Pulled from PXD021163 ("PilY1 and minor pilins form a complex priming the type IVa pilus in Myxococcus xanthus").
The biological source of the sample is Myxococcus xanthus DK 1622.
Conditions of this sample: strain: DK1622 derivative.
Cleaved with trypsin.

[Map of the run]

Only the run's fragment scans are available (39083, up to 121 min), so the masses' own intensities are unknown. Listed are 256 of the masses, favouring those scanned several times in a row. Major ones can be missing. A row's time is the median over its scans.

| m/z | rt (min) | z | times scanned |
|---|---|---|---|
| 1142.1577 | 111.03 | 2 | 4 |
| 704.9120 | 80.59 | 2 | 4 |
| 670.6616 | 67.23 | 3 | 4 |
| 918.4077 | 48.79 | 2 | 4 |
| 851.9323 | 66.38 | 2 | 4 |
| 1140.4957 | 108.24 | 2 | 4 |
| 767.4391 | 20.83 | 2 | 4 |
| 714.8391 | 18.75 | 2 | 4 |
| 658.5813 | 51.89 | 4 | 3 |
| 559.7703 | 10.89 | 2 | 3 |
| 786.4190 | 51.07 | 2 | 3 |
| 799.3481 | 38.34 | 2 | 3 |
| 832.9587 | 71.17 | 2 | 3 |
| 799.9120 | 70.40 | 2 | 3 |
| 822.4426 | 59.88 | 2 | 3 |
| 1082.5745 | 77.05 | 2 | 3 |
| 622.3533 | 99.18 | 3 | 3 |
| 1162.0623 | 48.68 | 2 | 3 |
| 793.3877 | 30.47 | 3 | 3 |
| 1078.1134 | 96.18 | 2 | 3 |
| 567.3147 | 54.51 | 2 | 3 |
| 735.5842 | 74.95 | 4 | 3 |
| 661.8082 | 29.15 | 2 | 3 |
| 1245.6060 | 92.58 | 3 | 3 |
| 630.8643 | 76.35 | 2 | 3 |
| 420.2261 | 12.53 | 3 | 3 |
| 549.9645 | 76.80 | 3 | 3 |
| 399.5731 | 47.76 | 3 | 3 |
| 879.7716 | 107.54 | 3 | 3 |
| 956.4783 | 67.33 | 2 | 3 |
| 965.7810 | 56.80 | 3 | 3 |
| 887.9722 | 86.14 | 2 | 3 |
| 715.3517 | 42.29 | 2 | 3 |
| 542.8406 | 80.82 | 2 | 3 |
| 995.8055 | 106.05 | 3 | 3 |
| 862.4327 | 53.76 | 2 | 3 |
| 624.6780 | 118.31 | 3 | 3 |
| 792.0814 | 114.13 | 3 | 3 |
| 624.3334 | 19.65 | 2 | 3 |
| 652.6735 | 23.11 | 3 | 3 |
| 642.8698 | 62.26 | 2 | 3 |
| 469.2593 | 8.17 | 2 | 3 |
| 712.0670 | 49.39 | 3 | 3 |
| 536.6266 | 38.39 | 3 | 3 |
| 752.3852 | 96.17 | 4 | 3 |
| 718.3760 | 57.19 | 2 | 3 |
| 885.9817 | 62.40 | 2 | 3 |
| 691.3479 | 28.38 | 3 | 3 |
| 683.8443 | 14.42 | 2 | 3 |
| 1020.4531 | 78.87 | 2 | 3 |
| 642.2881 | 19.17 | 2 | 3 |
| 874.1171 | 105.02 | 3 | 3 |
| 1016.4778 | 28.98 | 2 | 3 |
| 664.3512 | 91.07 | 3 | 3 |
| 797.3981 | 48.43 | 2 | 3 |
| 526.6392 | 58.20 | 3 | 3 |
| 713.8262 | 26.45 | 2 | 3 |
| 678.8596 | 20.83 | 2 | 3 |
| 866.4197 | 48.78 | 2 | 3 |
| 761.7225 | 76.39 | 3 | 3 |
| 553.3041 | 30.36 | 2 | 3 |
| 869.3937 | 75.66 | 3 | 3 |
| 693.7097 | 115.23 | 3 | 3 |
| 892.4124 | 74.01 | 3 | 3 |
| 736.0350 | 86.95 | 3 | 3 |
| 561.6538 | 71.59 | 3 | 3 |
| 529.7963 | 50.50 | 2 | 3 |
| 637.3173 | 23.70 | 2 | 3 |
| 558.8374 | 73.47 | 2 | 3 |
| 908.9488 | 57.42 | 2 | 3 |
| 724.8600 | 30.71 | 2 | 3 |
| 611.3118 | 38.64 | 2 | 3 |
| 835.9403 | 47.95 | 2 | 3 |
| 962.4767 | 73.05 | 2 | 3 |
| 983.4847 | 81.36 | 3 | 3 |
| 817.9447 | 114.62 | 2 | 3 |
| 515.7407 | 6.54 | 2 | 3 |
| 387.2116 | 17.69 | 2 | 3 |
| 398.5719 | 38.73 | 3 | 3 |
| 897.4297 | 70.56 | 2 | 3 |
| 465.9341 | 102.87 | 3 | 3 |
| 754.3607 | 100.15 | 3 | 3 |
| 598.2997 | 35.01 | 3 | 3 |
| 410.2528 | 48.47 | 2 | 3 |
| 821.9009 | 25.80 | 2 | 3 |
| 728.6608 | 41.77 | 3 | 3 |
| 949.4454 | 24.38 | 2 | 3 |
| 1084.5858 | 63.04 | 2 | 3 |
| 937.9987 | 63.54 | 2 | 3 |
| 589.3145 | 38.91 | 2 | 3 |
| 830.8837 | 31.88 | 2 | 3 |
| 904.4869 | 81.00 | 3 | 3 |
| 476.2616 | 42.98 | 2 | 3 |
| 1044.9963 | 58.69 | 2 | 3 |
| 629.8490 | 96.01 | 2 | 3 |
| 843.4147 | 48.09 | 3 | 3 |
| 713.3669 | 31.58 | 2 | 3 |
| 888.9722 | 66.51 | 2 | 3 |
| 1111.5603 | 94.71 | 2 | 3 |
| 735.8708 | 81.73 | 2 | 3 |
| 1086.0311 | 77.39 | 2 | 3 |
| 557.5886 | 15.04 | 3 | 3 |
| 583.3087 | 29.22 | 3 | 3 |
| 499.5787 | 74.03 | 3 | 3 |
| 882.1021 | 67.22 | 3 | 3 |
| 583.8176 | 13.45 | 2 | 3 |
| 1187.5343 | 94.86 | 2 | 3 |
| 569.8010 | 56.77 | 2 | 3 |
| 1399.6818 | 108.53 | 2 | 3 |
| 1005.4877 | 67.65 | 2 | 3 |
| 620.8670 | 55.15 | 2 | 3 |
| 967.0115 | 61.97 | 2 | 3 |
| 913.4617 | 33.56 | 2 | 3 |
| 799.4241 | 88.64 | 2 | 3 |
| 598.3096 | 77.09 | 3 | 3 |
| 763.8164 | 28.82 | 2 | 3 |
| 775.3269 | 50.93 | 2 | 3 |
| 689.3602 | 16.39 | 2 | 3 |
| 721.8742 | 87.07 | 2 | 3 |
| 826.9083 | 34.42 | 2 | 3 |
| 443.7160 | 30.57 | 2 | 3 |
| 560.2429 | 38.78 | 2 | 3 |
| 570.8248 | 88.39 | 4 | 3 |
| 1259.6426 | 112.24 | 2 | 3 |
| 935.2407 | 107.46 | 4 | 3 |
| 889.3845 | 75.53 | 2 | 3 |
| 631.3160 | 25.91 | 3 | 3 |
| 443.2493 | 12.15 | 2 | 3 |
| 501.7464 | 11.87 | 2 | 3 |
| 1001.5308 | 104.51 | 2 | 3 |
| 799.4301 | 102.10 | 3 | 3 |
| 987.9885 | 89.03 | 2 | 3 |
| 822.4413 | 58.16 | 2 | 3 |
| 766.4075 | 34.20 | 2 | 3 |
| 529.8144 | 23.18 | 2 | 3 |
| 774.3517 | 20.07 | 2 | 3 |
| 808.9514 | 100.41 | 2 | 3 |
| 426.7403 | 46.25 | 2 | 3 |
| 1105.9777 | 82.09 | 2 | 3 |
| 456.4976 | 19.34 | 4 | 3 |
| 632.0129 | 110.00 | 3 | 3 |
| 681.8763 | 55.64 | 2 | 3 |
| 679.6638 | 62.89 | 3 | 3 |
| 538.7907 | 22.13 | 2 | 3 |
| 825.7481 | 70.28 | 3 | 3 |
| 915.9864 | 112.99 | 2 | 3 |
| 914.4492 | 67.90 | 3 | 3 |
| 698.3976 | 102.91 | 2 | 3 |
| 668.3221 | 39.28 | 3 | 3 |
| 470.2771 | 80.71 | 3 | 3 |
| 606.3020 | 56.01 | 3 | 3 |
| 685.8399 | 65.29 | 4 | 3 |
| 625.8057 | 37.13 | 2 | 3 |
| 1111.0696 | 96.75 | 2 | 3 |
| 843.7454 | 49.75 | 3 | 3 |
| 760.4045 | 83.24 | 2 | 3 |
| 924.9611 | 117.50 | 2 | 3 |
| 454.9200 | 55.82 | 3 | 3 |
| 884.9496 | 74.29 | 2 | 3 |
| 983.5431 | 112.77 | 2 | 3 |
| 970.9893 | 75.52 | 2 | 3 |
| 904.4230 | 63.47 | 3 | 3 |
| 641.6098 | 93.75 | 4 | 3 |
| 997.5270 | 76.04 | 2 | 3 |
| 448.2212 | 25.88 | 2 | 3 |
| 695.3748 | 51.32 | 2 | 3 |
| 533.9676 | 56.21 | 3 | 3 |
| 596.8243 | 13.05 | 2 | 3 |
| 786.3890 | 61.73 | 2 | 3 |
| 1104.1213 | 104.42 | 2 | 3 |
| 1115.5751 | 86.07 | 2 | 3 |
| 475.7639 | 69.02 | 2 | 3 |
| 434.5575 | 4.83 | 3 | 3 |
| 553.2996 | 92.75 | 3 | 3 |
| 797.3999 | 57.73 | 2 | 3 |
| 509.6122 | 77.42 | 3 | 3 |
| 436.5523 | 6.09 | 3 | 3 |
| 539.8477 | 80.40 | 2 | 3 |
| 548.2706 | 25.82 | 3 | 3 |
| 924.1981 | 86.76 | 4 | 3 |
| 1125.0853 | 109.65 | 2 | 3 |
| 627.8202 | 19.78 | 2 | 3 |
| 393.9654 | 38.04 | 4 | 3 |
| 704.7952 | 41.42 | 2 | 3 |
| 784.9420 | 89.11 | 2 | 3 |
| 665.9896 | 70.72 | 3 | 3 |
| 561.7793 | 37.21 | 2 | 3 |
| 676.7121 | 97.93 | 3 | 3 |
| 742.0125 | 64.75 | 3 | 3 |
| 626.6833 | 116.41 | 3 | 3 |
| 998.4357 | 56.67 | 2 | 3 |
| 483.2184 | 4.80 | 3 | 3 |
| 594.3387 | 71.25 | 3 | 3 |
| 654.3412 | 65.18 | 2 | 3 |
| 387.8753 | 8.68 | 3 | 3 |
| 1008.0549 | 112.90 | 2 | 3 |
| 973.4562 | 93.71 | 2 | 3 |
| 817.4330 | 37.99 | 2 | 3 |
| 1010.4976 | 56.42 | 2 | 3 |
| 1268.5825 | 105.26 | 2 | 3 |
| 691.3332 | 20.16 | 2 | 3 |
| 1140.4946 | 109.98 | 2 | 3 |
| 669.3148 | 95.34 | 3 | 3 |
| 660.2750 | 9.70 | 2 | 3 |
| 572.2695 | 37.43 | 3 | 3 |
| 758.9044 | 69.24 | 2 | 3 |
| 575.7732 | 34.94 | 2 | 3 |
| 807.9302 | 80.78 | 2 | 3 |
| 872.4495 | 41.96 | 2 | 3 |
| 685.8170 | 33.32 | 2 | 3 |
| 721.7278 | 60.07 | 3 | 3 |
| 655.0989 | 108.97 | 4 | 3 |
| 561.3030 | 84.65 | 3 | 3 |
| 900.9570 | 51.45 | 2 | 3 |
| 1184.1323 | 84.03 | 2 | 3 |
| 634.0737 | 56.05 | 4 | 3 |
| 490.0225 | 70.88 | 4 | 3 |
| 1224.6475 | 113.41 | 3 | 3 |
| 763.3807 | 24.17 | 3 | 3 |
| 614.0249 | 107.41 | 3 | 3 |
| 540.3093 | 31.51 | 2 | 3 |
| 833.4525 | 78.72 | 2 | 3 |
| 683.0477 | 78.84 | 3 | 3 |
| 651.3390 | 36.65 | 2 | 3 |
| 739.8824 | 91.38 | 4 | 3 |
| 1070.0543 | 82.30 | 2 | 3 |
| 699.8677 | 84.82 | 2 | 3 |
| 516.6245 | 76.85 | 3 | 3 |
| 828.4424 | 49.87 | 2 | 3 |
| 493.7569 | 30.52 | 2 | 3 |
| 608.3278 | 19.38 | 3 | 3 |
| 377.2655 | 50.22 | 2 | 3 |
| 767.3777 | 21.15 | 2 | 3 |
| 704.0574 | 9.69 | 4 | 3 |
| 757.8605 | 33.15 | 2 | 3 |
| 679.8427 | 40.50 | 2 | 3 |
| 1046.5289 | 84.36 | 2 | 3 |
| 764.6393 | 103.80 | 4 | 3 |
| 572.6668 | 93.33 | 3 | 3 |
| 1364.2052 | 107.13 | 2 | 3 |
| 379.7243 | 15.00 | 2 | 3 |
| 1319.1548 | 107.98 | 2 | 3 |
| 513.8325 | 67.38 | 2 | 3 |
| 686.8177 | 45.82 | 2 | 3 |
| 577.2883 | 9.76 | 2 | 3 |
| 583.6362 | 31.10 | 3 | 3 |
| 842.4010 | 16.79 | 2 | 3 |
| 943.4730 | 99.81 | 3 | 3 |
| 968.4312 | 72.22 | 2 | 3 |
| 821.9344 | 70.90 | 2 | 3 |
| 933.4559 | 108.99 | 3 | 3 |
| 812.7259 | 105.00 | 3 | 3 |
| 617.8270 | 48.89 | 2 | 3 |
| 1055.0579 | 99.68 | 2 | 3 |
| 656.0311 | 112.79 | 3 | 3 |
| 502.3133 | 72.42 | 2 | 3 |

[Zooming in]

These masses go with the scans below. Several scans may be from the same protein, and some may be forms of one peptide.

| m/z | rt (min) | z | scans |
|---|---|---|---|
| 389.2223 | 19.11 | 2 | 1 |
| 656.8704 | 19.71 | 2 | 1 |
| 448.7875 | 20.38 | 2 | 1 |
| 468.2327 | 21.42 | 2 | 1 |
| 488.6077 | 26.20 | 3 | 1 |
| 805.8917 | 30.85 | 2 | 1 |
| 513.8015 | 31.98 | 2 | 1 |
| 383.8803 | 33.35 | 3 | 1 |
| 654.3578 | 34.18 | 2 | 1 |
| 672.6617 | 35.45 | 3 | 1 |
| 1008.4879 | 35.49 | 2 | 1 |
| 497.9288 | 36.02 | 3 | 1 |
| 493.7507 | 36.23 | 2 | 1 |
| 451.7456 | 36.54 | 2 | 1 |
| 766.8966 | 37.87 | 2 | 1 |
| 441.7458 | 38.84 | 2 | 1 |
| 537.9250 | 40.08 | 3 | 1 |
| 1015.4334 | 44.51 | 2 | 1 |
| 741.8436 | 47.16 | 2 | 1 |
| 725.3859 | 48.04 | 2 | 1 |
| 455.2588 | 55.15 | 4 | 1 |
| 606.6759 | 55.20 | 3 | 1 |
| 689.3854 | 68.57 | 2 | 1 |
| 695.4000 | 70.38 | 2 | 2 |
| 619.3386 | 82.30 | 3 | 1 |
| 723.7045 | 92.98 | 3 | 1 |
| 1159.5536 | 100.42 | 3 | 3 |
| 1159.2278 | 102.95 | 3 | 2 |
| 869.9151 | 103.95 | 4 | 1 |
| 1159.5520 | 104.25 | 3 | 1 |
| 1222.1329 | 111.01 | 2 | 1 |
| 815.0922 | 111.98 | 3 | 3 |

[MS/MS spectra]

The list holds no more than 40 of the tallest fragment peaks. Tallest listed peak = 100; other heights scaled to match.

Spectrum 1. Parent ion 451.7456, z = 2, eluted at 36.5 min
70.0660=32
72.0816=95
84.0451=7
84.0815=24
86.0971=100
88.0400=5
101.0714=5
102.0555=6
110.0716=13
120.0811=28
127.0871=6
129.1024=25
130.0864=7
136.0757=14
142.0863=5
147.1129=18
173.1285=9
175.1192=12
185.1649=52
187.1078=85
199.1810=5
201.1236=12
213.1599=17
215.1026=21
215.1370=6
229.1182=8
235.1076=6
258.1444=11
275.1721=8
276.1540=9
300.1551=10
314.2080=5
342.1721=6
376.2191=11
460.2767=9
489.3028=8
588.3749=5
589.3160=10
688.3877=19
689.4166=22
Ions assigned: 86.0971 is imm. L/I | 72.0816 is imm. V | 187.1078 is a2 | 129.1024 is y1-18 | 84.0815 is imm. K-17 | 215.1026 is b2 | 688.3877 is y6 | 147.1129 is y1 | 201.1236 is internal VE-28 | 258.1444 is y2-18 | 300.1551 is internal VEA | 589.3160 is y5 | 460.2767 is y4 | 276.1540 is y2 | 229.1182 is internal VE | 130.0864 is y1-17 | 84.0451 is imm. E-18 | 102.0555 is imm. E | 88.0400 is a1
Proposed peptide: DVVEALEK - very strong, 99%
Probable second peptide in the scan: VLTVLTQK (2+), giving 213.1599 is b2 | 275.1721 is y2 | 314.2080 is b3 | 376.2191 is y3 | 489.3028 is y4 | 588.3749 is y5 | 689.4166 is y6

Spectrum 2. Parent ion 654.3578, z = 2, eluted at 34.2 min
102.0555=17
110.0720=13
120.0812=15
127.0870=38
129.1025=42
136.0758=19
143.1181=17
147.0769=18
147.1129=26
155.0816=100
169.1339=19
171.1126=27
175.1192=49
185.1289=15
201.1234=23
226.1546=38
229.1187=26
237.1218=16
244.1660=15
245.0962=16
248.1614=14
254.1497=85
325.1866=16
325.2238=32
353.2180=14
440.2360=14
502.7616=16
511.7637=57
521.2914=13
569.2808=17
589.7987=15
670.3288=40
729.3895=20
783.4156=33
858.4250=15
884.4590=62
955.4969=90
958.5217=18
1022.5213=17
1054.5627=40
Ions assigned: 155.0816 is b2 | 955.4969 is y9 | 254.1497 is b3 | 884.4590 is y8 | 175.1192 is y1 | 1054.5627 is y10 | 670.3288 is y6 | 127.0870 is a2 | 226.1546 is a3 | 783.4156 is y7 | 325.2238 is a4 | 171.1126 is internal VA | 102.0555 is imm. E | 569.2808 is y5 | 143.1181 is internal VA-28 | 440.2360 is y4 | 353.2180 is b4 | 110.0720 is imm. H
Proposed peptide: GPVVATLTEAGHR - very strong, 99%

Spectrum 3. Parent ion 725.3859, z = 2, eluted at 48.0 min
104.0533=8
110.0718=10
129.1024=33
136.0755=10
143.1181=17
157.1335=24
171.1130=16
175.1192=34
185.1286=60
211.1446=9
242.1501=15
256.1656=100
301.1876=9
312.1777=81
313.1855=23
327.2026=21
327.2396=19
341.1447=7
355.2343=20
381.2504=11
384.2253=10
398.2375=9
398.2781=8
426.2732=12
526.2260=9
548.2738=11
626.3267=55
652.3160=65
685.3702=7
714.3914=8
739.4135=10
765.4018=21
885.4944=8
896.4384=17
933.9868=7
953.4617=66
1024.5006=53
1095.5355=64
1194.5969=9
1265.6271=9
Ions assigned: 256.1656 is b3 | 312.1777 is y2 | 953.4617 is y8 | 652.3160 is y5 | 1095.5355 is y10 | 185.1286 is b2 | 1024.5006 is y9 | 175.1192 is y1 | 157.1335 is a2 | 313.1855 is internal AVAA | 765.4018 is y6 | 355.2343 is b4 | 327.2396 is a4 | 143.1181 is internal AV-28 | 896.4384 is y7 | 171.1130 is internal AV | 242.1501 is internal AVA | 426.2732 is b5 | 548.2738 is y10^2 | 110.0718 is imm. H | 211.1446 is internal LP | 1194.5969 is y11 | 398.2781 is a5 | 104.0533 is imm. M | 685.3702 is b8 | 341.1447 is internal PQD
Proposed peptide: ALAVAAGMLPQDHR - very strong, 99%

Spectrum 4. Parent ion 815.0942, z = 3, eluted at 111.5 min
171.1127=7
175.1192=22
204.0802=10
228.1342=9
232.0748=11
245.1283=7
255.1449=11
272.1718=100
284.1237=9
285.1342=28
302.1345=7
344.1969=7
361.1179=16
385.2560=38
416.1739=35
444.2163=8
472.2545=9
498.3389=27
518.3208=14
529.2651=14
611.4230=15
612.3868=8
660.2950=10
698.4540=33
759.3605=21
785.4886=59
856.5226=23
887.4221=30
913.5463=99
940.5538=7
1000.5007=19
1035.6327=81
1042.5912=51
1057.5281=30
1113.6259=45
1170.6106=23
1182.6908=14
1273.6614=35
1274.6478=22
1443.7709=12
Ions assigned: 272.1718 is y2 | 913.5463 is y9 | 785.4886 is y7 | 1042.5912 is y10 | 1113.6259 is y11 | 385.2560 is y3 | 416.1739 is b3 | 1273.6614 is y12 | 698.4540 is y6 | 1057.5281 is b9 | 887.4221 is b7 | 285.1342 is b2 | 498.3389 is y4 | 856.5226 is y8 | 1170.6106 is b10 | 175.1192 is y1 | 759.3605 is b6 | 1000.5007 is b8 | 361.1179 is internal C[Carbamidomethyl]AE | 611.4230 is y5 | 529.2651 is b9^2 | 1443.7709 is y14 | 255.1449 is y2-17 | 232.0748 is internal C[Carbamidomethyl]A | 204.0802 is internal C[Carbamidomethyl]A-28 | 660.2950 is b5 | 228.1342 is internal VQ | 472.2545 is internal PFVQ | 444.2163 is b7^2 | 171.1127 is internal LG | 245.1283 is internal PF | 344.1969 is internal PFV
Proposed peptide: FHMPFVQLGLC[Carbamidomethyl]AEGASSLLIPR - very strong, 99%

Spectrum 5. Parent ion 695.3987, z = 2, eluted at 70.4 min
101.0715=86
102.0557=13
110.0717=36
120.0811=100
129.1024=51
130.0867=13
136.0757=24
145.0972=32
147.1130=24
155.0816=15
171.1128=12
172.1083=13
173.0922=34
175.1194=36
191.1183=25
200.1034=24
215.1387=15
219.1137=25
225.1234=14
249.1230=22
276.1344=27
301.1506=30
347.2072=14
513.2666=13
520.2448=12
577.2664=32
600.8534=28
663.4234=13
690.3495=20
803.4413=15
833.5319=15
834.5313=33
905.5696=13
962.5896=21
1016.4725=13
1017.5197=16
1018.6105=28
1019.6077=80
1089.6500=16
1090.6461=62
Ions assigned: 101.0715 is imm. Q | 175.1194 is y1 | 173.0922 is b2 | 145.0972 is a2 | 301.1506 is b3 | 600.8534 is y12-17^2 | 1018.6105 is y10 | 136.0757 is imm. Y | 1089.6500 is y11 | 155.0816 is b2-18 | 833.5319 is y7 | 663.4234 is y5
Proposed peptide: TAQAGGAGLIVYLR - strong, 90%

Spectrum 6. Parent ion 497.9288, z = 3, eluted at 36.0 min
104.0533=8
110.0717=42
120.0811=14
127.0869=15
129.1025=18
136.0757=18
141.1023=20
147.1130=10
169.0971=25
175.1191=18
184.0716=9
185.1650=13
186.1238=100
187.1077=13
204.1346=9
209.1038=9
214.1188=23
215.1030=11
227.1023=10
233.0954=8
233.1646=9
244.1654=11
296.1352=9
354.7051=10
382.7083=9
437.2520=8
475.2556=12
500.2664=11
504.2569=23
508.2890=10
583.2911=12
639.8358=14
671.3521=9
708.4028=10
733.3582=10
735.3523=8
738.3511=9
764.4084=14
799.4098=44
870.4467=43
Ions assigned: 186.1238 is a2 | 799.4098 is y7 | 870.4467 is y8 | 110.0717 is imm. H | 504.2569 is y9^2 | 214.1188 is b2 | 136.0757 is imm. Y | 175.1191 is y1 | 639.8358 is y12^2 | 583.2911 is y11^2 | 508.2890 is y4 | 733.3582 is b8-17 | 671.3521 is y5 | 296.1352 is internal GTH | 209.1038 is internal HA | 437.2520 is y3
Proposed peptide: NVIGTHAGAYAVYR - very strong, 99%

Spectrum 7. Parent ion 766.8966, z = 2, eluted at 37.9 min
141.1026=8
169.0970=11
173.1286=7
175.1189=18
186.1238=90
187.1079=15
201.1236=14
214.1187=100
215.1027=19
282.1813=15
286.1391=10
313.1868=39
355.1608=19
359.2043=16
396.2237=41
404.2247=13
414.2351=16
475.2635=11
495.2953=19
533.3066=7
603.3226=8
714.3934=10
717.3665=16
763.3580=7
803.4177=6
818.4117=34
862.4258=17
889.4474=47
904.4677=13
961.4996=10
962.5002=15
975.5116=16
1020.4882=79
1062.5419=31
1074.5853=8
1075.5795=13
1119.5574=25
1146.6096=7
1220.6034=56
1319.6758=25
Ions assigned: 214.1187 is b2 | 186.1238 is a2 | 1020.4882 is y10 | 1220.6034 is y12 | 889.4474 is y9 | 396.2237 is b4-18 | 313.1868 is b3 | 818.4117 is y8 | 1119.5574 is y11 | 1319.6758 is y13 | 495.2953 is b5-18 | 175.1189 is y1 | 414.2351 is b4 | 717.3665 is y7 | 201.1236 is internal VT | 404.2247 is y4 | 475.2635 is y5 | 603.3226 is y6 | 173.1286 is internal VT-28
Proposed peptide: NVVTVMATNQAGTAR - very strong, 99%

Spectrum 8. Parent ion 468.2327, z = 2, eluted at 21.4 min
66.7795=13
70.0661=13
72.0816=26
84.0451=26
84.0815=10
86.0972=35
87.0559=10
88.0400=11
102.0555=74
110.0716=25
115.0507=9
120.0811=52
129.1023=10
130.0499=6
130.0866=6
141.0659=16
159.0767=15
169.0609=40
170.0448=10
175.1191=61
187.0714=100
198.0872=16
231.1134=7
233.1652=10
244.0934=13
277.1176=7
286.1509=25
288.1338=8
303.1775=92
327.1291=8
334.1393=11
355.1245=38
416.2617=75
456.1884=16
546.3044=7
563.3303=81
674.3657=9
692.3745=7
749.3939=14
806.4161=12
Ions assigned: 187.0714 is b2 | 303.1775 is y2 | 563.3303 is y4 | 416.2617 is y3 | 102.0555 is a1 | 175.1191 is y1 | 120.0811 is imm. F | 169.0609 is b2-18 | 355.1245 is b4-18 | 86.0972 is imm. L/I | 84.0451 is imm. E-18 | 286.1509 is y2-17 | 159.0767 is a2 | 749.3939 is y6 | 244.0934 is b3 | 806.4161 is y7 | 334.1393 is internal GEF | 87.0559 is internal GG-28 | 115.0507 is internal GG | 674.3657 is y5-18 | 277.1176 is internal EF | 692.3745 is y5 | 546.3044 is y4-17
Proposed peptide: EGGEFIQR - very strong, 99%

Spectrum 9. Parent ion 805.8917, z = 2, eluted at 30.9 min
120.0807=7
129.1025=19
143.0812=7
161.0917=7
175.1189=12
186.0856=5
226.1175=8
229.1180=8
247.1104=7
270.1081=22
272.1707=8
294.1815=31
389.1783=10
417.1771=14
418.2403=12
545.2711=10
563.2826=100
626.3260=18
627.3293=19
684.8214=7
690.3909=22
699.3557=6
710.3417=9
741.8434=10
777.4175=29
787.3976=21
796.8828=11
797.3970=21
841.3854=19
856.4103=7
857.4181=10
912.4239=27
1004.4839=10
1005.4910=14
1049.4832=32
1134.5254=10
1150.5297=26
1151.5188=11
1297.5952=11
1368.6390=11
Ions assigned: 1049.4832 is y9 | 912.4239 is y8 | 1150.5297 is y10 | 841.3854 is y7 | 175.1189 is y1 | 418.2403 is y4 | 1297.5952 is y11 | 1368.6390 is y12 | 796.8828 is prec-18^2 | 545.2711 is b5-17 | 741.8434 is y13^2 | 710.3417 is y6 | 226.1175 is b2-17 | 684.8214 is y12^2 | 120.0807 is imm. F | 699.3557 is b6
Proposed peptide: KNAFTHAMYEAATR - very strong, 99%

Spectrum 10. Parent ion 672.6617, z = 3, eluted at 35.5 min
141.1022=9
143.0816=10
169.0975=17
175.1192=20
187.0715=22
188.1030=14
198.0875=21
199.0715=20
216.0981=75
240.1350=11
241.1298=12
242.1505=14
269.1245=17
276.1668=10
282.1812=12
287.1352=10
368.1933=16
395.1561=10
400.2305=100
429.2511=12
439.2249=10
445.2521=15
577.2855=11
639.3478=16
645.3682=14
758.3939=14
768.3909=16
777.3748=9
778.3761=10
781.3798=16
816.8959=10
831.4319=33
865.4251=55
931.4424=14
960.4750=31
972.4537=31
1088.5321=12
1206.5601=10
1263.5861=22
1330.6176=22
Ions assigned: 400.2305 is y3 | 216.0981 is b2 | 865.4251 is y16^2 | 972.4537 is y8 | 1263.5861 is y11 | 198.0875 is b2-18 | 175.1192 is y1 | 199.0715 is b2-17 | 269.1245 is b3-18 | 169.0975 is internal AP | 368.1933 is internal PAAQ | 781.3798 is y14^2 | 188.1030 is a2 | 577.2855 is y16^3 | 240.1350 is internal APA | 143.0816 is internal AA | 816.8959 is y15^2 | 287.1352 is b3 | 1206.5601 is y10 | 141.1022 is internal AP-28
Proposed peptide: NTAPAAQVGPHPSWSDPQR - very strong, 99%

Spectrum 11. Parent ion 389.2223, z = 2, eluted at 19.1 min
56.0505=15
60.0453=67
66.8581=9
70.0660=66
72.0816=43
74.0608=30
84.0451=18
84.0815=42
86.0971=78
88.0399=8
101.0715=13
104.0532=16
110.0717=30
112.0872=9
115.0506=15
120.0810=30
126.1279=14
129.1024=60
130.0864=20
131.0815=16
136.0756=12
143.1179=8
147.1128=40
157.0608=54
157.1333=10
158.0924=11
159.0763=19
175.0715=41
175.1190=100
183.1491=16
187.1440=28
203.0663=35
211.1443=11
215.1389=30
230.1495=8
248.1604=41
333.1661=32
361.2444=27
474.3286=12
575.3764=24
Ions assigned: 86.0971 is imm. L/I | 60.0453 is a1 | 129.1024 is y1-18 | 84.0815 is imm. K-17 | 248.1604 is y2 | 175.0715 is a2 | 147.1128 is y1 | 203.0663 is b2 | 74.0608 is imm. T | 361.2444 is y3 | 575.3764 is y5 | 130.0864 is y1-17 | 474.3286 is y4 | 88.0399 is imm. D | 230.1495 is y2-18
Proposed peptide: SDTLLTK - very strong, 99%

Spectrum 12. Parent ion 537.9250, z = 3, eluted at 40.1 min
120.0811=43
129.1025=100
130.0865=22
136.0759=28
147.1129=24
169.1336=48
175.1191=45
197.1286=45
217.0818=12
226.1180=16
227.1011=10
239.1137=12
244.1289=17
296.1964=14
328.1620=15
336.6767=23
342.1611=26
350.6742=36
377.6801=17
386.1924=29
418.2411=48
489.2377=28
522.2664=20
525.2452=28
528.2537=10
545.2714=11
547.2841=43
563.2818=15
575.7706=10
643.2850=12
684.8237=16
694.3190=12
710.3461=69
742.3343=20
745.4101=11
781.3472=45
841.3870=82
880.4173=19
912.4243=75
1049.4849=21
Compared with scan 9, this peptide measures about 0.98 Da heavier. Shared peaks include scan 9's y1, y4, y6, y7, y8, y9 and y12^2. Shifted by that mass, divided by the ion's charge: that scan's y13^2 to 742.3343.
Ions assigned: 841.3870 is y7 | 912.4243 is y8 | 710.3461 is y6 | 418.2411 is y4 | 175.1191 is y1 | 547.2841 is y5 | 120.0811 is imm. F | 350.6742 is b6^2 | 386.1924 is b7^2 | 525.2452 is y9^2 | 136.0759 is imm. Y | 342.1611 is b6-17^2 | 1049.4849 is y9 | 742.3343 is y13^2 | 377.6801 is b7-17^2 | 244.1289 is b2 | 226.1180 is b2-18 | 684.8237 is y12^2 | 563.2818 is b5 | 239.1137 is internal TH | 545.2714 is b5-18 | 227.1011 is b2-17 | 575.7706 is y10^2
Proposed peptide: KN[Deamidated]AFTHAMYEAATR - very strong, 99%

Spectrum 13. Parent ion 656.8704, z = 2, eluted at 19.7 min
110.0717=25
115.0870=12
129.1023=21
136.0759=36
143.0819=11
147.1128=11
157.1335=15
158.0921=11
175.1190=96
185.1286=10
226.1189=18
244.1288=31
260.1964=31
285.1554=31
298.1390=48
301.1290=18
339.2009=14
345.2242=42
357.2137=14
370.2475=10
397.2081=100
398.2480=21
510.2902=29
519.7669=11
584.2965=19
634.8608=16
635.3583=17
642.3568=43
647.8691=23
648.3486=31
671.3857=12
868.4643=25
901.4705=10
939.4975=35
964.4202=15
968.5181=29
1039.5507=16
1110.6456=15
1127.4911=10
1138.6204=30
Ions assigned: 175.1190 is y1 | 298.1390 is internal PAE | 642.3568 is y6 | 345.2242 is y3 | 939.4975 is y9-17 | 244.1288 is b3 | 1138.6204 is b12 | 968.5181 is b10 | 868.4643 is y8-17 | 647.8691 is prec-18^2 | 226.1189 is b3-18 | 1039.5507 is b11 | 157.1335 is internal LA-28 | 339.2009 is b4-18 | 357.2137 is b4 | 671.3857 is b7 | 115.0870 is a2 | 143.0819 is b2 | 158.0921 is y1-17 | 185.1286 is internal LA
Proposed peptide: AATLASRPAEAVR - very strong, 99%

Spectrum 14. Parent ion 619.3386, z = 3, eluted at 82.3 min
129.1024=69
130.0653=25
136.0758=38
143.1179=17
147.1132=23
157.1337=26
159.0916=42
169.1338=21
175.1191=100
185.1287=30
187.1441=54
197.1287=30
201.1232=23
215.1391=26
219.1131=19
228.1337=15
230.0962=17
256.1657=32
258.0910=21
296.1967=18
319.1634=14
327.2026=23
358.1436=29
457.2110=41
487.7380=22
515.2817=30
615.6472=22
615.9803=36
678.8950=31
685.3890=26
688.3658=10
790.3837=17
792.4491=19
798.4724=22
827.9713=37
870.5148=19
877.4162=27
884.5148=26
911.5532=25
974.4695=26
Ions assigned: 175.1191 is y1 | 187.1441 is a2 | 159.0916 is imm. W | 197.1287 is b2-18 | 877.4162 is y8 | 215.1391 is b2 | 974.4695 is y9 | 487.7380 is y9^2 | 296.1967 is internal PVV | 790.3837 is y7
Proposed peptide: TLPVVTLSAPSGGWTVDR - strong, 90%

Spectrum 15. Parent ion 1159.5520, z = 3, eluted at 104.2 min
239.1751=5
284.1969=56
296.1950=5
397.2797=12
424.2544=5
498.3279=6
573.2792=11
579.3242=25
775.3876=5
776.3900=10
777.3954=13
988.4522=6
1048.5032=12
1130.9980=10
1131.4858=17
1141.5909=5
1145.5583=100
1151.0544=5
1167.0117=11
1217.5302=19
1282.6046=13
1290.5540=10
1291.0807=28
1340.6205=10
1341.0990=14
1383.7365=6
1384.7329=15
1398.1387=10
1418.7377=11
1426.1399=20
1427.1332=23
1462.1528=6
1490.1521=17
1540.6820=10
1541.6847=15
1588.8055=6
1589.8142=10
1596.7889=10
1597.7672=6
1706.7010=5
Ions assigned: 1145.5583 is y11 | 284.1969 is b3 | 1291.0807 is y24^2 | 579.3242 is y5 | 1426.1399 is y27^2 | 1217.5302 is y23^2 | 1131.4858 is y21^2 | 1490.1521 is y29^2 | 1282.6046 is y12 | 1048.5032 is y10 | 397.2797 is b4 | 1167.0117 is y22^2 | 573.2792 is y11^2 | 1340.6205 is y25^2 | 1540.6820 is y30^2 | 498.3279 is b5
Proposed peptide: AVLLTGAGNVFTAGN[Deamidated]DIGDFMEHPPAGEDSAVFR - weak, 45%

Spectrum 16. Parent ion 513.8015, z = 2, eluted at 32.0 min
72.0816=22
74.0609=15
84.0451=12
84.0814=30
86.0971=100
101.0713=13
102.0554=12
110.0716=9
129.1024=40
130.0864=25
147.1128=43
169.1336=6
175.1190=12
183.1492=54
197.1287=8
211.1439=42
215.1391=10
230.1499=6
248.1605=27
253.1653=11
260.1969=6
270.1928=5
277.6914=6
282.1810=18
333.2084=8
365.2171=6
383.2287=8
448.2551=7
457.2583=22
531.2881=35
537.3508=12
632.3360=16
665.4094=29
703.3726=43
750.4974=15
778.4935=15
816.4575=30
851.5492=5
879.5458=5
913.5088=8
Ions assigned: 86.0971 is imm. L/I | 183.1492 is a2 | 703.3726 is y7 | 211.1439 is b2 | 531.2881 is y5 | 816.4575 is y8 | 457.2583 is y9^2 | 282.1810 is internal PLA | 632.3360 is y6 | 74.0609 is imm. T | 175.1190 is y1 | 913.5088 is y9 | 383.2287 is internal PLAT | 448.2551 is y9-18^2
Proposed peptide: IPLATPGTTR - very strong, 99%
Probable second peptide in the scan: LRVPAQLTK (2+), giving 147.1128 is y1 | 248.1605 is y2 | 270.1928 is b2 | 537.3508 is b5 | 665.4094 is b6 | 778.4935 is b7 | 879.5458 is b8

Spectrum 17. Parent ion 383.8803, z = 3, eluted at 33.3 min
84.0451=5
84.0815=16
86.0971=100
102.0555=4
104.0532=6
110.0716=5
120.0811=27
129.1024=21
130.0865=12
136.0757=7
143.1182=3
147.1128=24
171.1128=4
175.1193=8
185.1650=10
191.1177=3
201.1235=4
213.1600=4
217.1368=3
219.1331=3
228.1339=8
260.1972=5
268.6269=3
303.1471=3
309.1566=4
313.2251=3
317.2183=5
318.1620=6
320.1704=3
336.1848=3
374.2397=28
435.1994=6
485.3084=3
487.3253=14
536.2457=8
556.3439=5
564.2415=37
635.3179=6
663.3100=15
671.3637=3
Ions assigned: 86.0971 is imm. L/I | 564.2415 is b4 | 374.2397 is y4 | 147.1128 is y1 | 129.1024 is y1-18 | 84.0815 is imm. K-17 | 663.3100 is b5 | 487.3253 is y5 | 130.0865 is y1-17 | 185.1650 is internal VL-28 | 228.1339 is internal LGG | 536.2457 is a4 | 136.0757 is imm. Y | 435.1994 is b3 | 635.3179 is a5 | 84.0451 is imm. E-18 | 317.2183 is y3 | 260.1972 is y2 | 213.1600 is internal VL | 171.1128 is internal LG | 102.0555 is imm. E | 143.1182 is internal LG-28 | 303.1471 is b2-17 | 320.1704 is b2
Proposed peptide: YRDEVLGGLK - very strong, 99%

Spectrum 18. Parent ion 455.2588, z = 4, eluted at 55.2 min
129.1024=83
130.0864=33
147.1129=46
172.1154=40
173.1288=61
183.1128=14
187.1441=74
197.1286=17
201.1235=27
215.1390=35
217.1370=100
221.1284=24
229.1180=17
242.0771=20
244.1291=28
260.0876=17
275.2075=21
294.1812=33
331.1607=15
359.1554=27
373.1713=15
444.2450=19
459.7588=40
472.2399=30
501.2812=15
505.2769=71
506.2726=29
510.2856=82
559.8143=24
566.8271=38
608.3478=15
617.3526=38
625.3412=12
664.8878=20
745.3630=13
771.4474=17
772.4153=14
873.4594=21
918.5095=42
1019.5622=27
Ions assigned: 129.1024 is y1-18 | 510.2856 is y8^2 | 187.1441 is internal LT-28 | 147.1129 is y1 | 918.5095 is y7 | 459.7588 is y7^2 | 617.3526 is y10^2 | 566.8271 is y9^2 | 215.1390 is internal LT | 130.0864 is y1-17 | 472.2399 is b5 | 244.1291 is internal SGV | 201.1235 is a2 | 359.1554 is internal DSGV | 1019.5622 is y8 | 275.2075 is y2 | 664.8878 is y11-18^2 | 242.0771 is internal DSG-18 | 444.2450 is a5 | 197.1286 is internal LT-18 | 229.1180 is b2 | 260.0876 is internal DSG | 771.4474 is y6 | 373.1713 is b4 | 501.2812 is y8-18^2 | 608.3478 is y10-18^2 | 772.4153 is b14^2
Proposed peptide: LDSGVLTLTFNRPEKK - very strong, 99%

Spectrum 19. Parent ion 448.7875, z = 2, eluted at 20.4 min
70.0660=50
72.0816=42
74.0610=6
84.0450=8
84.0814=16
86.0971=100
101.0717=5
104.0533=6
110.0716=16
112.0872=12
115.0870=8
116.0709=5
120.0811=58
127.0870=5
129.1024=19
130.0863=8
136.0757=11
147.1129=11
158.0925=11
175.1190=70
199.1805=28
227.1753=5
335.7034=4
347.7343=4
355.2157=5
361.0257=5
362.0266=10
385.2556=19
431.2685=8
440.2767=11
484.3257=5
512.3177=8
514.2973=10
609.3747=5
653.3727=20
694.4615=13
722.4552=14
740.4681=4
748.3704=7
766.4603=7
Ions assigned: 86.0971 is imm. L/I | 175.1190 is y1 | 70.0660 is imm. P | 199.1805 is a2 | 653.3727 is y5-17 | 385.2556 is y3 | 722.4552 is b6 | 694.4615 is a6 | 112.0872 is imm. R-17 | 158.0925 is y1-17 | 440.2767 is prec-17^2 | 514.2973 is y4 | 512.3177 is b4 | 84.0450 is imm. E-18 | 766.4603 is y6-17 | 227.1753 is b2 | 484.3257 is a4 | 609.3747 is b5 | 335.7034 is y5^2
Proposed peptide: LIREPLR - very strong, 98%

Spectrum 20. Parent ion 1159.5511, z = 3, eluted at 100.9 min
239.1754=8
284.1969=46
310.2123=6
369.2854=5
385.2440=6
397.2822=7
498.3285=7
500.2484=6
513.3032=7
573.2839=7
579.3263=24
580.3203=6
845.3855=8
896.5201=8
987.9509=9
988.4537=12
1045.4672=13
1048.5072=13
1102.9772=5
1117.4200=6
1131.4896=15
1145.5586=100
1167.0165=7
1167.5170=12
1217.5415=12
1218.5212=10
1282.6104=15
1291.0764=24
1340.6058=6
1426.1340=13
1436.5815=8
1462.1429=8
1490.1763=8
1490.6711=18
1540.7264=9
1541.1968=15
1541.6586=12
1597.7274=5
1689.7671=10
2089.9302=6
Ions assigned: 1145.5586 is y11 | 284.1969 is b3 | 579.3263 is y5 | 1291.0764 is y24^2 | 1490.6711 is y29^2 isotope | 1131.4896 is y21^2 | 1282.6104 is y12 | 1048.5072 is y10 | 1426.1340 is y27^2 | 1045.4672 is y19^2 | 988.4537 is y18^2 isotope | 1217.5415 is y23^2 | 1167.5170 is y22^2 isotope | 1689.7671 is y15 | 987.9509 is y18^2 | 1490.1763 is y29^2 | 896.5201 is b10 | 845.3855 is y15^2 | 1167.0165 is y22^2 | 397.2822 is b4 | 573.2839 is y11^2 | 498.3285 is b5 | 1340.6058 is y25^2 | 2089.9302 is y19 | 385.2440 is internal LLTG | 1102.9772 is y20^2 | 369.2854 is a4
Proposed peptide: AVLLTGAGNVFTAGN[Deamidated]DIGDFMEHPPAGEDSAVFR - very strong, 98%

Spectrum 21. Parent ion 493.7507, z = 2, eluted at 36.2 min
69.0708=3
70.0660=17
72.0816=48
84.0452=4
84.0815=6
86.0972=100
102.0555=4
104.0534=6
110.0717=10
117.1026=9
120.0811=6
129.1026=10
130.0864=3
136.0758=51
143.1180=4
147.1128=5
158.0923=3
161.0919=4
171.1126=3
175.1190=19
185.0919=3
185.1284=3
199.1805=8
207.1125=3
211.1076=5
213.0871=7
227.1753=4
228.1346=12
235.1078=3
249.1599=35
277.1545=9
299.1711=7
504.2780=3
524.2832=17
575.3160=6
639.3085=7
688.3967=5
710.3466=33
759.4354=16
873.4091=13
Ions assigned: 86.0972 is imm. L/I | 136.0758 is imm. Y | 249.1599 is a2 | 710.3466 is y6 | 175.1190 is y1 | 524.2832 is y4 | 873.4091 is y7 | 277.1545 is b2 | 639.3085 is y5 | 120.0811 is imm. F | 235.1078 is internal YA | 207.1125 is internal YA-28 | 158.0923 is y1-17
Proposed peptide: IYADFTTR - very strong, 99%

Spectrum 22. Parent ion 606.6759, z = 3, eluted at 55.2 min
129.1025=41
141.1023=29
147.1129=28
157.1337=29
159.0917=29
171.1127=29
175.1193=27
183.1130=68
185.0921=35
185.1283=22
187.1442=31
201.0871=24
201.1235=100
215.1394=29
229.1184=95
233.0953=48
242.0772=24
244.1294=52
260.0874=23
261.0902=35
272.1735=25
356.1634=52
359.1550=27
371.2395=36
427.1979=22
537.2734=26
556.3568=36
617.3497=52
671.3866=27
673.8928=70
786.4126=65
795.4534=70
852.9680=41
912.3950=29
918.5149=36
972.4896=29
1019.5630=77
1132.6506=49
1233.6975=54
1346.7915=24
Same neutral mass as scan 18, in a different charge state and at about the same time. Shared peaks include that scan's b2, y1, y7, y8 and y10^2.
Ions assigned: 201.1235 is a2 | 229.1184 is b2 | 1019.5630 is y8 | 795.4534 is y14^2 | 673.8928 is y11^2 | 1233.6975 is y10 | 617.3497 is y10^2 | 244.1294 is internal SGV | 1132.6506 is y9 | 852.9680 is y15^2 | 129.1025 is y1-18 | 918.5149 is y7 | 187.1442 is internal LT-28 | 215.1394 is internal LT | 147.1129 is y1 | 359.1550 is internal DSGV | 242.0772 is internal DSG-18 | 1346.7915 is y11 | 260.0874 is internal DSG
Proposed peptide: LDSGVLTLTFNRPEKK - very strong, 99%

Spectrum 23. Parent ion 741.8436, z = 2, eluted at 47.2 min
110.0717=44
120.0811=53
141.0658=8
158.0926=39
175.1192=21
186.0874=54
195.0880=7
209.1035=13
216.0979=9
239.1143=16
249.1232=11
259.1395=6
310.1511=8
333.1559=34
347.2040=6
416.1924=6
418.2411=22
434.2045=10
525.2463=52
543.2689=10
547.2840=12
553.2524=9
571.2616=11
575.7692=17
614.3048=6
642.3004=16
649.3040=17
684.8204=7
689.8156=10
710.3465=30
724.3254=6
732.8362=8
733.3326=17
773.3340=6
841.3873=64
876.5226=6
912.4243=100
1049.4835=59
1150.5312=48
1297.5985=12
Compared with scan 9, this peptide measures about 128.10 Da lighter. Shared peaks include that scan's y4, y6, y7, y8, y9, y10, y11 and y12^2. Moved by the same mass: that scan's b6 to 571.2616 (b5 here).
Ions assigned: 912.4243 is y8 | 841.3873 is y7 | 1049.4835 is y9 | 186.0874 is b2 | 120.0811 is imm. F | 525.2463 is y9^2 | 1150.5312 is y10 | 110.0717 is imm. H | 158.0926 is a2 | 333.1559 is b3 | 710.3465 is y6 | 418.2411 is y4 | 175.1192 is y1 | 575.7692 is y10^2 | 649.3040 is y11^2 | 733.3326 is prec-17^2 | 239.1143 is internal TH | 642.3004 is b6 | 209.1035 is internal HA | 1297.5985 is y11 | 547.2840 is y5 | 249.1232 is internal FT | 571.2616 is b5 | 543.2689 is a5 | 434.2045 is b4 | 553.2524 is b5-18 | 732.8362 is prec-18^2 | 310.1511 is internal THA | 684.8204 is y12^2 | 614.3048 is a6 | 416.1924 is b4-18 | 259.1395 is y2-17 | 347.2040 is y3 | 773.3340 is b7
Proposed peptide: NAFTHAMYEAATR - very strong, 99%

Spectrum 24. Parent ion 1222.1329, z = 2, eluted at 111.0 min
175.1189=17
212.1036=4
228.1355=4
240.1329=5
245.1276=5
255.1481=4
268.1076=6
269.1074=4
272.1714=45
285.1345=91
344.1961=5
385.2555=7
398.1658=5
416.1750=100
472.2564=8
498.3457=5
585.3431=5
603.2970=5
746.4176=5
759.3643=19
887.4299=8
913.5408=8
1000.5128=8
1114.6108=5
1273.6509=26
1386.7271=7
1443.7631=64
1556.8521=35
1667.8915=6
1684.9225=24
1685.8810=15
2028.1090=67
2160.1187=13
The same neutral mass as scan 4, in a different charge state and at about the same time. Recurring here: scan 4's b8, y1, y2, y3, y4, y9, y12 and y14.
Ions assigned: 416.1750 is b3 | 285.1345 is b2 | 2028.1090 is y19 | 1443.7631 is y14 | 272.1714 is y2 | 1556.8521 is y15 | 1273.6509 is y12 | 1684.9225 is y16 | 759.3643 is b6 | 175.1189 is y1 | 887.4299 is b7 | 472.2564 is internal PFVQ | 1000.5128 is b8 | 913.5408 is y9 | 385.2555 is y3 | 1386.7271 is y13 | 1667.8915 is y16-17 | 398.1658 is b3-18 | 498.3457 is y4 | 245.1276 is internal PF | 344.1961 is internal PFV | 585.3431 is internal PFVQL | 228.1355 is internal VQ | 269.1074 is internal HM | 255.1481 is y2-17
Proposed peptide: FHMPFVQLGLC[Carbamidomethyl]AEGASSLLIPR - very strong, 99%

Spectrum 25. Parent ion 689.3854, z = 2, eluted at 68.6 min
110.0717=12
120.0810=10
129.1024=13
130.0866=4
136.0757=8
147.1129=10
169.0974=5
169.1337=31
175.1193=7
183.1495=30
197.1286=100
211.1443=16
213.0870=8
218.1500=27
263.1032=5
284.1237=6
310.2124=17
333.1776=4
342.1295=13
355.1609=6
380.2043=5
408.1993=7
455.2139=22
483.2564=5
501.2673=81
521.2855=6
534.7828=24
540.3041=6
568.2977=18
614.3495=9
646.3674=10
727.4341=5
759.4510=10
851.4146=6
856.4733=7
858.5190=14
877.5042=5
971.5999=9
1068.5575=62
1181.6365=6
Ions assigned: 197.1286 is b2 | 501.2673 is y5 | 1068.5575 is y10 | 169.1337 is a2 | 183.1495 is internal PI-28 | 218.1500 is y2 | 534.7828 is y10^2 | 455.2139 is internal IPDE | 568.2977 is internal PDELI | 310.2124 is b3 | 211.1443 is internal PI | 129.1024 is y1-18 | 342.1295 is internal PDE | 147.1129 is y1 | 614.3495 is y6 | 213.0870 is internal PD | 856.4733 is y8 | 284.1237 is internal PAD | 1181.6365 is y11 | 355.1609 is internal PADA | 877.5042 is b8 | 727.4341 is y7 | 483.2564 is y5-18 | 169.0974 is internal PA | 130.0866 is y1-17 | 333.1776 is y3
Proposed peptide: VPIPDELIPADAK - very strong, 99%

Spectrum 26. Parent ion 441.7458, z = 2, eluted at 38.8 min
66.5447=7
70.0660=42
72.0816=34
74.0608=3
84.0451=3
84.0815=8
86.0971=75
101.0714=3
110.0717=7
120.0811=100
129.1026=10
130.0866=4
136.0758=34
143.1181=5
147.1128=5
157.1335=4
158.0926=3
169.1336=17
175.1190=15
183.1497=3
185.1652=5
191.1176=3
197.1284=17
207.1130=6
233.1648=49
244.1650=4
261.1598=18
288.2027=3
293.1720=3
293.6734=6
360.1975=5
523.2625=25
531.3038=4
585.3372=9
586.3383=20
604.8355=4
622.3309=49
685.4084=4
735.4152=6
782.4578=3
Ions assigned: 120.0811 is imm. F | 86.0971 is imm. L/I | 622.3309 is y5 | 233.1648 is a2 | 136.0758 is imm. Y | 72.0816 is imm. V | 523.2625 is y4 | 261.1598 is b2 | 175.1190 is y1 | 735.4152 is y6 | 360.1975 is y3 | 158.0926 is y1-17
Proposed peptide: FLVYNAR - very strong, 99%

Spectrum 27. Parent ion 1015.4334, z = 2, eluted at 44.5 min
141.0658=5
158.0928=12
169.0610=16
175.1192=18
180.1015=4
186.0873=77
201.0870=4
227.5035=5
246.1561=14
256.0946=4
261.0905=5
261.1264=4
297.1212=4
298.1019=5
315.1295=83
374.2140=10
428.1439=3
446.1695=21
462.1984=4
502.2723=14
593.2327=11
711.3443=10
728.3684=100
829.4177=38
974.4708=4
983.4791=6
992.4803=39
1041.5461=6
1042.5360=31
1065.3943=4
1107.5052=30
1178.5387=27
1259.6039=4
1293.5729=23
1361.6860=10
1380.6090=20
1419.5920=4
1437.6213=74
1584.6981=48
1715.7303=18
Ions assigned: 728.3684 is y6 | 315.1295 is b3 | 186.0873 is b2 | 1437.6213 is y13 | 1584.6981 is y14 | 992.4803 is y8 | 829.4177 is y7 | 1107.5052 is y9 | 1178.5387 is y10 | 1293.5729 is y11 | 446.1695 is b4 | 1380.6090 is y12 | 1715.7303 is y15 | 175.1192 is y1 | 169.0610 is b2-17 | 246.1561 is y2 | 502.2723 is y4 | 158.0928 is a2 | 593.2327 is b5 | 711.3443 is y6-17 | 374.2140 is y3 | 298.1019 is b3-17 | 261.0905 is internal EM | 974.4708 is y8-18 | 297.1212 is b3-18 | 201.0870 is internal AE
Proposed peptide: NAEMFGSDADYTPEQQAR - very strong, 99%

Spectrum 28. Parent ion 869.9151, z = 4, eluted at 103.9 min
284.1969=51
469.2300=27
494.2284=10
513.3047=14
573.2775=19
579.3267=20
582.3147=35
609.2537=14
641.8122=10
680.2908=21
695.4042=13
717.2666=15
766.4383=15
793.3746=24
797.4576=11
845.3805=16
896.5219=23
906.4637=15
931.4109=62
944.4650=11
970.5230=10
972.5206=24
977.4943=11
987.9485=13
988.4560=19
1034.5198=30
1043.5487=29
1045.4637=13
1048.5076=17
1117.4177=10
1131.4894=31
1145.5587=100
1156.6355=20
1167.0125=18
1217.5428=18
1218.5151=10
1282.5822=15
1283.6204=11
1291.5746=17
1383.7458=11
Same neutral mass as scan 20, in a different charge state, but 3 min later. Shared peaks include scan 20's y11, y11^2, y15^2, y18^2, y19^2, y21^2, y22^2 and y23^2.
Ions assigned: 1145.5587 is y11 | 931.4109 is y17^2 | 284.1969 is b3 | 1131.4894 is y21^2 | 896.5219 is b10 | 579.3267 is y5 | 988.4560 is y18^2 isotope | 573.2775 is y11^2 | 1217.5428 is y23^2 | 1167.0125 is y22^2 | 1048.5076 is y10 | 845.3805 is y15^2 | 987.9485 is y18^2 | 1045.4637 is y19^2 | 797.4576 is b9 | 641.8122 is y12^2
Proposed peptide: AVLLTGAGNVFTAGN[Deamidated]DIGDFMEHPPAGEDSAVFR - strong, 85%

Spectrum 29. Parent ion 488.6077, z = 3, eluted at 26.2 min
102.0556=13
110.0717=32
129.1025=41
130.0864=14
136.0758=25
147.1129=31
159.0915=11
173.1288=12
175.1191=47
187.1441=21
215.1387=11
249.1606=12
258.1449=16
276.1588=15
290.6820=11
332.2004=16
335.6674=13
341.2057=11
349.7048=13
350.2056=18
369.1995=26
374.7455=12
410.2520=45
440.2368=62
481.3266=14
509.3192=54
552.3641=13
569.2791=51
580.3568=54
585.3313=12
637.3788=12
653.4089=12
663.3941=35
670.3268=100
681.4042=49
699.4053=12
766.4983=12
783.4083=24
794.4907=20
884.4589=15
Relative to scan 2, this peptide measures about 156.10 Da heavier. Shared peaks include that scan's y1, y4, y5, y6, y7 and y8. Shifted by that mass: that scan's b3 to 410.2520 (b4 here), b4 to 509.3192 (b5 here).
Ions assigned: 670.3268 is y6 | 440.2368 is y4 | 509.3192 is b5 | 580.3568 is b6 | 569.2791 is y5 | 681.4042 is b7 | 175.1191 is y1 | 410.2520 is b4 | 663.3941 is b7-18 | 110.0717 is imm. H | 369.1995 is y3 | 783.4083 is y7 | 187.1441 is internal TL-28 | 794.4907 is b8 | 332.2004 is b7-18^2 | 884.4589 is y8 | 481.3266 is a5 | 102.0556 is imm. E | 335.6674 is y6^2 | 552.3641 is a6 | 653.4089 is a7 | 766.4983 is a8 | 290.6820 is b6^2 | 215.1387 is internal TL | 341.2057 is b7^2
Proposed peptide: RGPVVATLTEAGHR - very strong, 99%

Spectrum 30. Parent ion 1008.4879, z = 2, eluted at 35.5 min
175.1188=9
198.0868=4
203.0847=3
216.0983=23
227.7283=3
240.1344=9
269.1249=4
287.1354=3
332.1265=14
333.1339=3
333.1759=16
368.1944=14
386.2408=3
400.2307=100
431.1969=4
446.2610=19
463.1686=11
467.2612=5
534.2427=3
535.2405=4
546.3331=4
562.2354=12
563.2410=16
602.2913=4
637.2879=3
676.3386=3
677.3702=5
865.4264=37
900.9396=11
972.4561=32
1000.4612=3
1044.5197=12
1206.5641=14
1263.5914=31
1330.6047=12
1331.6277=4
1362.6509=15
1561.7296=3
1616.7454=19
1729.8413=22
The same neutral mass as scan 10, in a different charge state and at about the same time. The peaks in common include scan 10's b2, b3, y1, y3, y8, y10, y11 and y16^2.
Ions assigned: 400.2307 is y3 | 865.4264 is y16^2 | 972.4561 is y8 | 1263.5914 is y11 | 216.0983 is b2 | 1729.8413 is y16 | 1616.7454 is b16 | 1362.6509 is y12 | 368.1944 is internal PAAQ | 1206.5641 is y10 | 1044.5197 is b11 | 900.9396 is y17^2 | 240.1344 is internal APA | 175.1188 is y1 | 467.2612 is internal PAAQV | 198.0868 is b2-18 | 602.2913 is y5 | 269.1249 is b3-18 | 287.1354 is b3 | 1561.7296 is y14 | 637.2879 is b7-17
Proposed peptide: NTAPAAQVGPHPSWSDPQR - very strong, 99%

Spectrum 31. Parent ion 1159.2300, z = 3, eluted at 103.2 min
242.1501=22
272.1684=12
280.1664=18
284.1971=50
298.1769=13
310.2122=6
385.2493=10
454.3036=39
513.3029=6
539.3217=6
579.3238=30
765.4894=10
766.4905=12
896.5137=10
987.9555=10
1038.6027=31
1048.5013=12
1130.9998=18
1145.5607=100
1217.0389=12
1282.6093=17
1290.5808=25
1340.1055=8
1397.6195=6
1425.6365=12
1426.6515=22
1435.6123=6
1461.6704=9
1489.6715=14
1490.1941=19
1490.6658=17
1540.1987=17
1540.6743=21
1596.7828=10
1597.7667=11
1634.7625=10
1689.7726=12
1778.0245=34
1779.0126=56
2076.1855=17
Compared with scan 28, this peptide measures about 0.96 Da lighter. Shared peaks include that scan's b3, b10, y5, y10, y11 and y18^2. Moved by the same mass, divided by the ion's charge: scan 28's y21^2 to 1130.9998, y23^2 to 1217.0389.
Ions assigned: 1145.5607 is y11 | 284.1971 is b3 | 579.3238 is y5 | 1290.5808 is y24^2 | 1130.9998 is y21^2 | 1540.1987 is y30^2 | 1282.6093 is y12 | 1489.6715 is y29^2 | 1425.6365 is y27^2 | 1048.5013 is y10 | 1689.7726 is y15 | 1217.0389 is y23^2 | 896.5137 is b10 | 987.9555 is y18^2 | 1340.1055 is y25^2
Proposed peptide: AVLLTGAGNVFTAGNDIGDFMEHPPAGEDSAVFR - strong, 90%

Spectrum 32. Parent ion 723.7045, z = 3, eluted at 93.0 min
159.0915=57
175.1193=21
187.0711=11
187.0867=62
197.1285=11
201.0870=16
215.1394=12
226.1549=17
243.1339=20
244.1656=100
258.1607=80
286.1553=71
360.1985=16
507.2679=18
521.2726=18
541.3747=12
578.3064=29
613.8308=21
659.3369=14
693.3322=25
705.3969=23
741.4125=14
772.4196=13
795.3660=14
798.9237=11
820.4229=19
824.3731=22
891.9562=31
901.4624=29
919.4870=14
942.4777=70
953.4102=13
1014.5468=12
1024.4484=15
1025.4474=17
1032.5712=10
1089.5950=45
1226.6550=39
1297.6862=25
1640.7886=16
Ions assigned: 244.1656 is y2 | 258.1607 is a2 | 286.1553 is b2 | 942.4777 is y19^2 | 159.0915 is imm. W | 1089.5950 is y11 | 1226.6550 is y12 | 891.9562 is y18^2 | 1297.6862 is y13 | 705.3969 is y7 | 613.8308 is y12^2 | 820.4229 is y8 | 521.2726 is y5 | 226.1549 is y2-18 | 919.4870 is y9 | 741.4125 is y15^2 | 798.9237 is y16^2 | 187.0711 is internal GE | 1032.5712 is y10
Proposed peptide: VWTGEDALAHGLVDALGGYPK - very strong, 99%
Probable second peptide in the scan: KTNDSILELEAEMDAFANR (3+), giving 175.1193 is y1 | 360.1985 is y3 | 507.2679 is y4 | 578.3064 is y5 | 659.3369 is b6 | 693.3322 is y6 | 772.4196 is b7 | 824.3731 is y7 | 901.4624 is b8 | 953.4102 is y8 | 1014.5468 is b9 | 1024.4484 is y9

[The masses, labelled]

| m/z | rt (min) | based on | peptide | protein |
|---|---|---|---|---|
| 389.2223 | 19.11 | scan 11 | SDTLLTK | Enoyl-CoA hydratase/isomerase family protein (Q1CWF3) |
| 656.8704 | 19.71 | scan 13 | AATLASRPAEAVR | Enoyl-CoA hydratase/isomerase family protein (Q1CWF3) |
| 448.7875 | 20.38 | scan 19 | LIREPLR | Enoyl-CoA hydratase/isomerase family protein (Q1CWF3) |
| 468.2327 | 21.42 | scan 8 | EGGEFIQR | Enoyl-CoA hydratase/isomerase family protein (Q1CWF3) |
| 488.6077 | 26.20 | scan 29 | RGPVVATLTEAGHR | GTP cyclohydrolase II (Q1DG18) |
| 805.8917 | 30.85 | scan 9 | KNAFTHAMYEAATR | Enoyl-CoA hydratase/isomerase family protein (Q1CWF3) |
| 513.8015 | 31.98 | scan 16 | IPLATPGTTR | DUF2135 domain-containing protein (Q1DES3) |
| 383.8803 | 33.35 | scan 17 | YRDEVLGGLK | sppA |
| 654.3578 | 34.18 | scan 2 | GPVVATLTEAGHR | GTP cyclohydrolase II (Q1DG18) |
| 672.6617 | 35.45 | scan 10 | NTAPAAQVGPHPSWSDPQR | GTP cyclohydrolase II (Q1DG18) |
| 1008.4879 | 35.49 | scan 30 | NTAPAAQVGPHPSWSDPQR | GTP cyclohydrolase II (Q1DG18) |
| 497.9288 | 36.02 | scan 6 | NVIGTHAGAYAVYR | GTP cyclohydrolase II (Q1DG18) |
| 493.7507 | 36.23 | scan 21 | IYADFTTR | sppA |
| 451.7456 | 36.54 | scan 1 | DVVEALEK | sppA |
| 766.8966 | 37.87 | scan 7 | NVVTVMATNQAGTAR | DUF2135 domain-containing protein (Q1DES3) |
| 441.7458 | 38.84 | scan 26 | FLVYNAR | GTP cyclohydrolase II (Q1DG18) |
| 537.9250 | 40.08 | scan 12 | KN[Deamidated]AFTHAMYEAATR | Enoyl-CoA hydratase/isomerase family protein (Q1CWF3) |
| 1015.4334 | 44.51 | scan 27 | NAEMFGSDADYTPEQQAR | sppA |
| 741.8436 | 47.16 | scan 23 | NAFTHAMYEAATR | Enoyl-CoA hydratase/isomerase family protein (Q1CWF3) |
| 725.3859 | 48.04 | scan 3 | ALAVAAGMLPQDHR | GTP cyclohydrolase II (Q1DG18) |
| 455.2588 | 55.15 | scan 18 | LDSGVLTLTFNRPEKK | Enoyl-CoA hydratase/isomerase family protein (Q1CWF3) |
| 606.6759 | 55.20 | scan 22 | LDSGVLTLTFNRPEKK | Enoyl-CoA hydratase/isomerase family protein (Q1CWF3) |
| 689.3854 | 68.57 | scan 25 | VPIPDELIPADAK | GTP cyclohydrolase II (Q1DG18) |
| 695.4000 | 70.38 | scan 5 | TAQAGGAGLIVYLR | GTP cyclohydrolase II (Q1DG18) |
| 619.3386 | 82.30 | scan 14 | TLPVVTLSAPSGGWTVDR | DUF2135 domain-containing protein (Q1DES3) |
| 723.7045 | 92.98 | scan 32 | VWTGEDALAHGLVDALGGYPK | sppA |
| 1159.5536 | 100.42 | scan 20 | AVLLTGAGNVFTAGN[Deamidated]DIGDFMEHPPAGEDSAVFR | Enoyl-CoA hydratase/isomerase family protein (Q1CWF3) |
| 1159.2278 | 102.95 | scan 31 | AVLLTGAGNVFTAGNDIGDFMEHPPAGEDSAVFR | Enoyl-CoA hydratase/isomerase family protein (Q1CWF3) |
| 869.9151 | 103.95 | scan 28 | AVLLTGAGNVFTAGN[Deamidated]DIGDFMEHPPAGEDSAVFR | Enoyl-CoA hydratase/isomerase family protein (Q1CWF3) |
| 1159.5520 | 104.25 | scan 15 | AVLLTGAGNVFTAGN[Deamidated]DIGDFMEHPPAGEDSAVFR (only a guess) | Enoyl-CoA hydratase/isomerase family protein (Q1CWF3), if the peptide is right |
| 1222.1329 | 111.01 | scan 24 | FHMPFVQLGLC[Carbamidomethyl]AEGASSLLIPR | Enoyl-CoA hydratase/isomerase family protein (Q1CWF3) |
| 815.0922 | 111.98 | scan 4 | FHMPFVQLGLC[Carbamidomethyl]AEGASSLLIPR | Enoyl-CoA hydratase/isomerase family protein (Q1CWF3) |

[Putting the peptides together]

- Scans 1, 17, 21, 27 and 32: 5 peptides of Signal peptide peptidase SppA, 67K type (sppA, Q1CVH2). These scans cover residues 157-164, 340-349, 516-533, 541-548 and 568-588 of its 680 residues.
- Scans 2, 3, 5, 6, 10, 25, 26, 29 and 30: 8 peptides of GTP cyclohydrolase II (MXAN_0122, Q1DG18). These scans cover residues 72-113, 118-136, 310-323, 335-341 and 409-421 of its 454 residues.
- Scans 4, 8, 9, 11, 12, 13, 18, 19, 20, 22, 23, 24, 28 and 31: 9 peptides of Enoyl-CoA hydratase/isomerase family protein (MXAN_7157, Q1CWF3). These scans cover residues 2-37, 50-83, 125-146, 191-203, 208-214 and 224-231 of its 250 residues. Scan 15 may belong here too.
- Scans 7, 14 and 16: 3 peptides of DUF2135 domain-containing protein (MXAN_0582, Q1DES3). These scans cover residues 31-48, 93-107 and 238-247 of its 299 residues.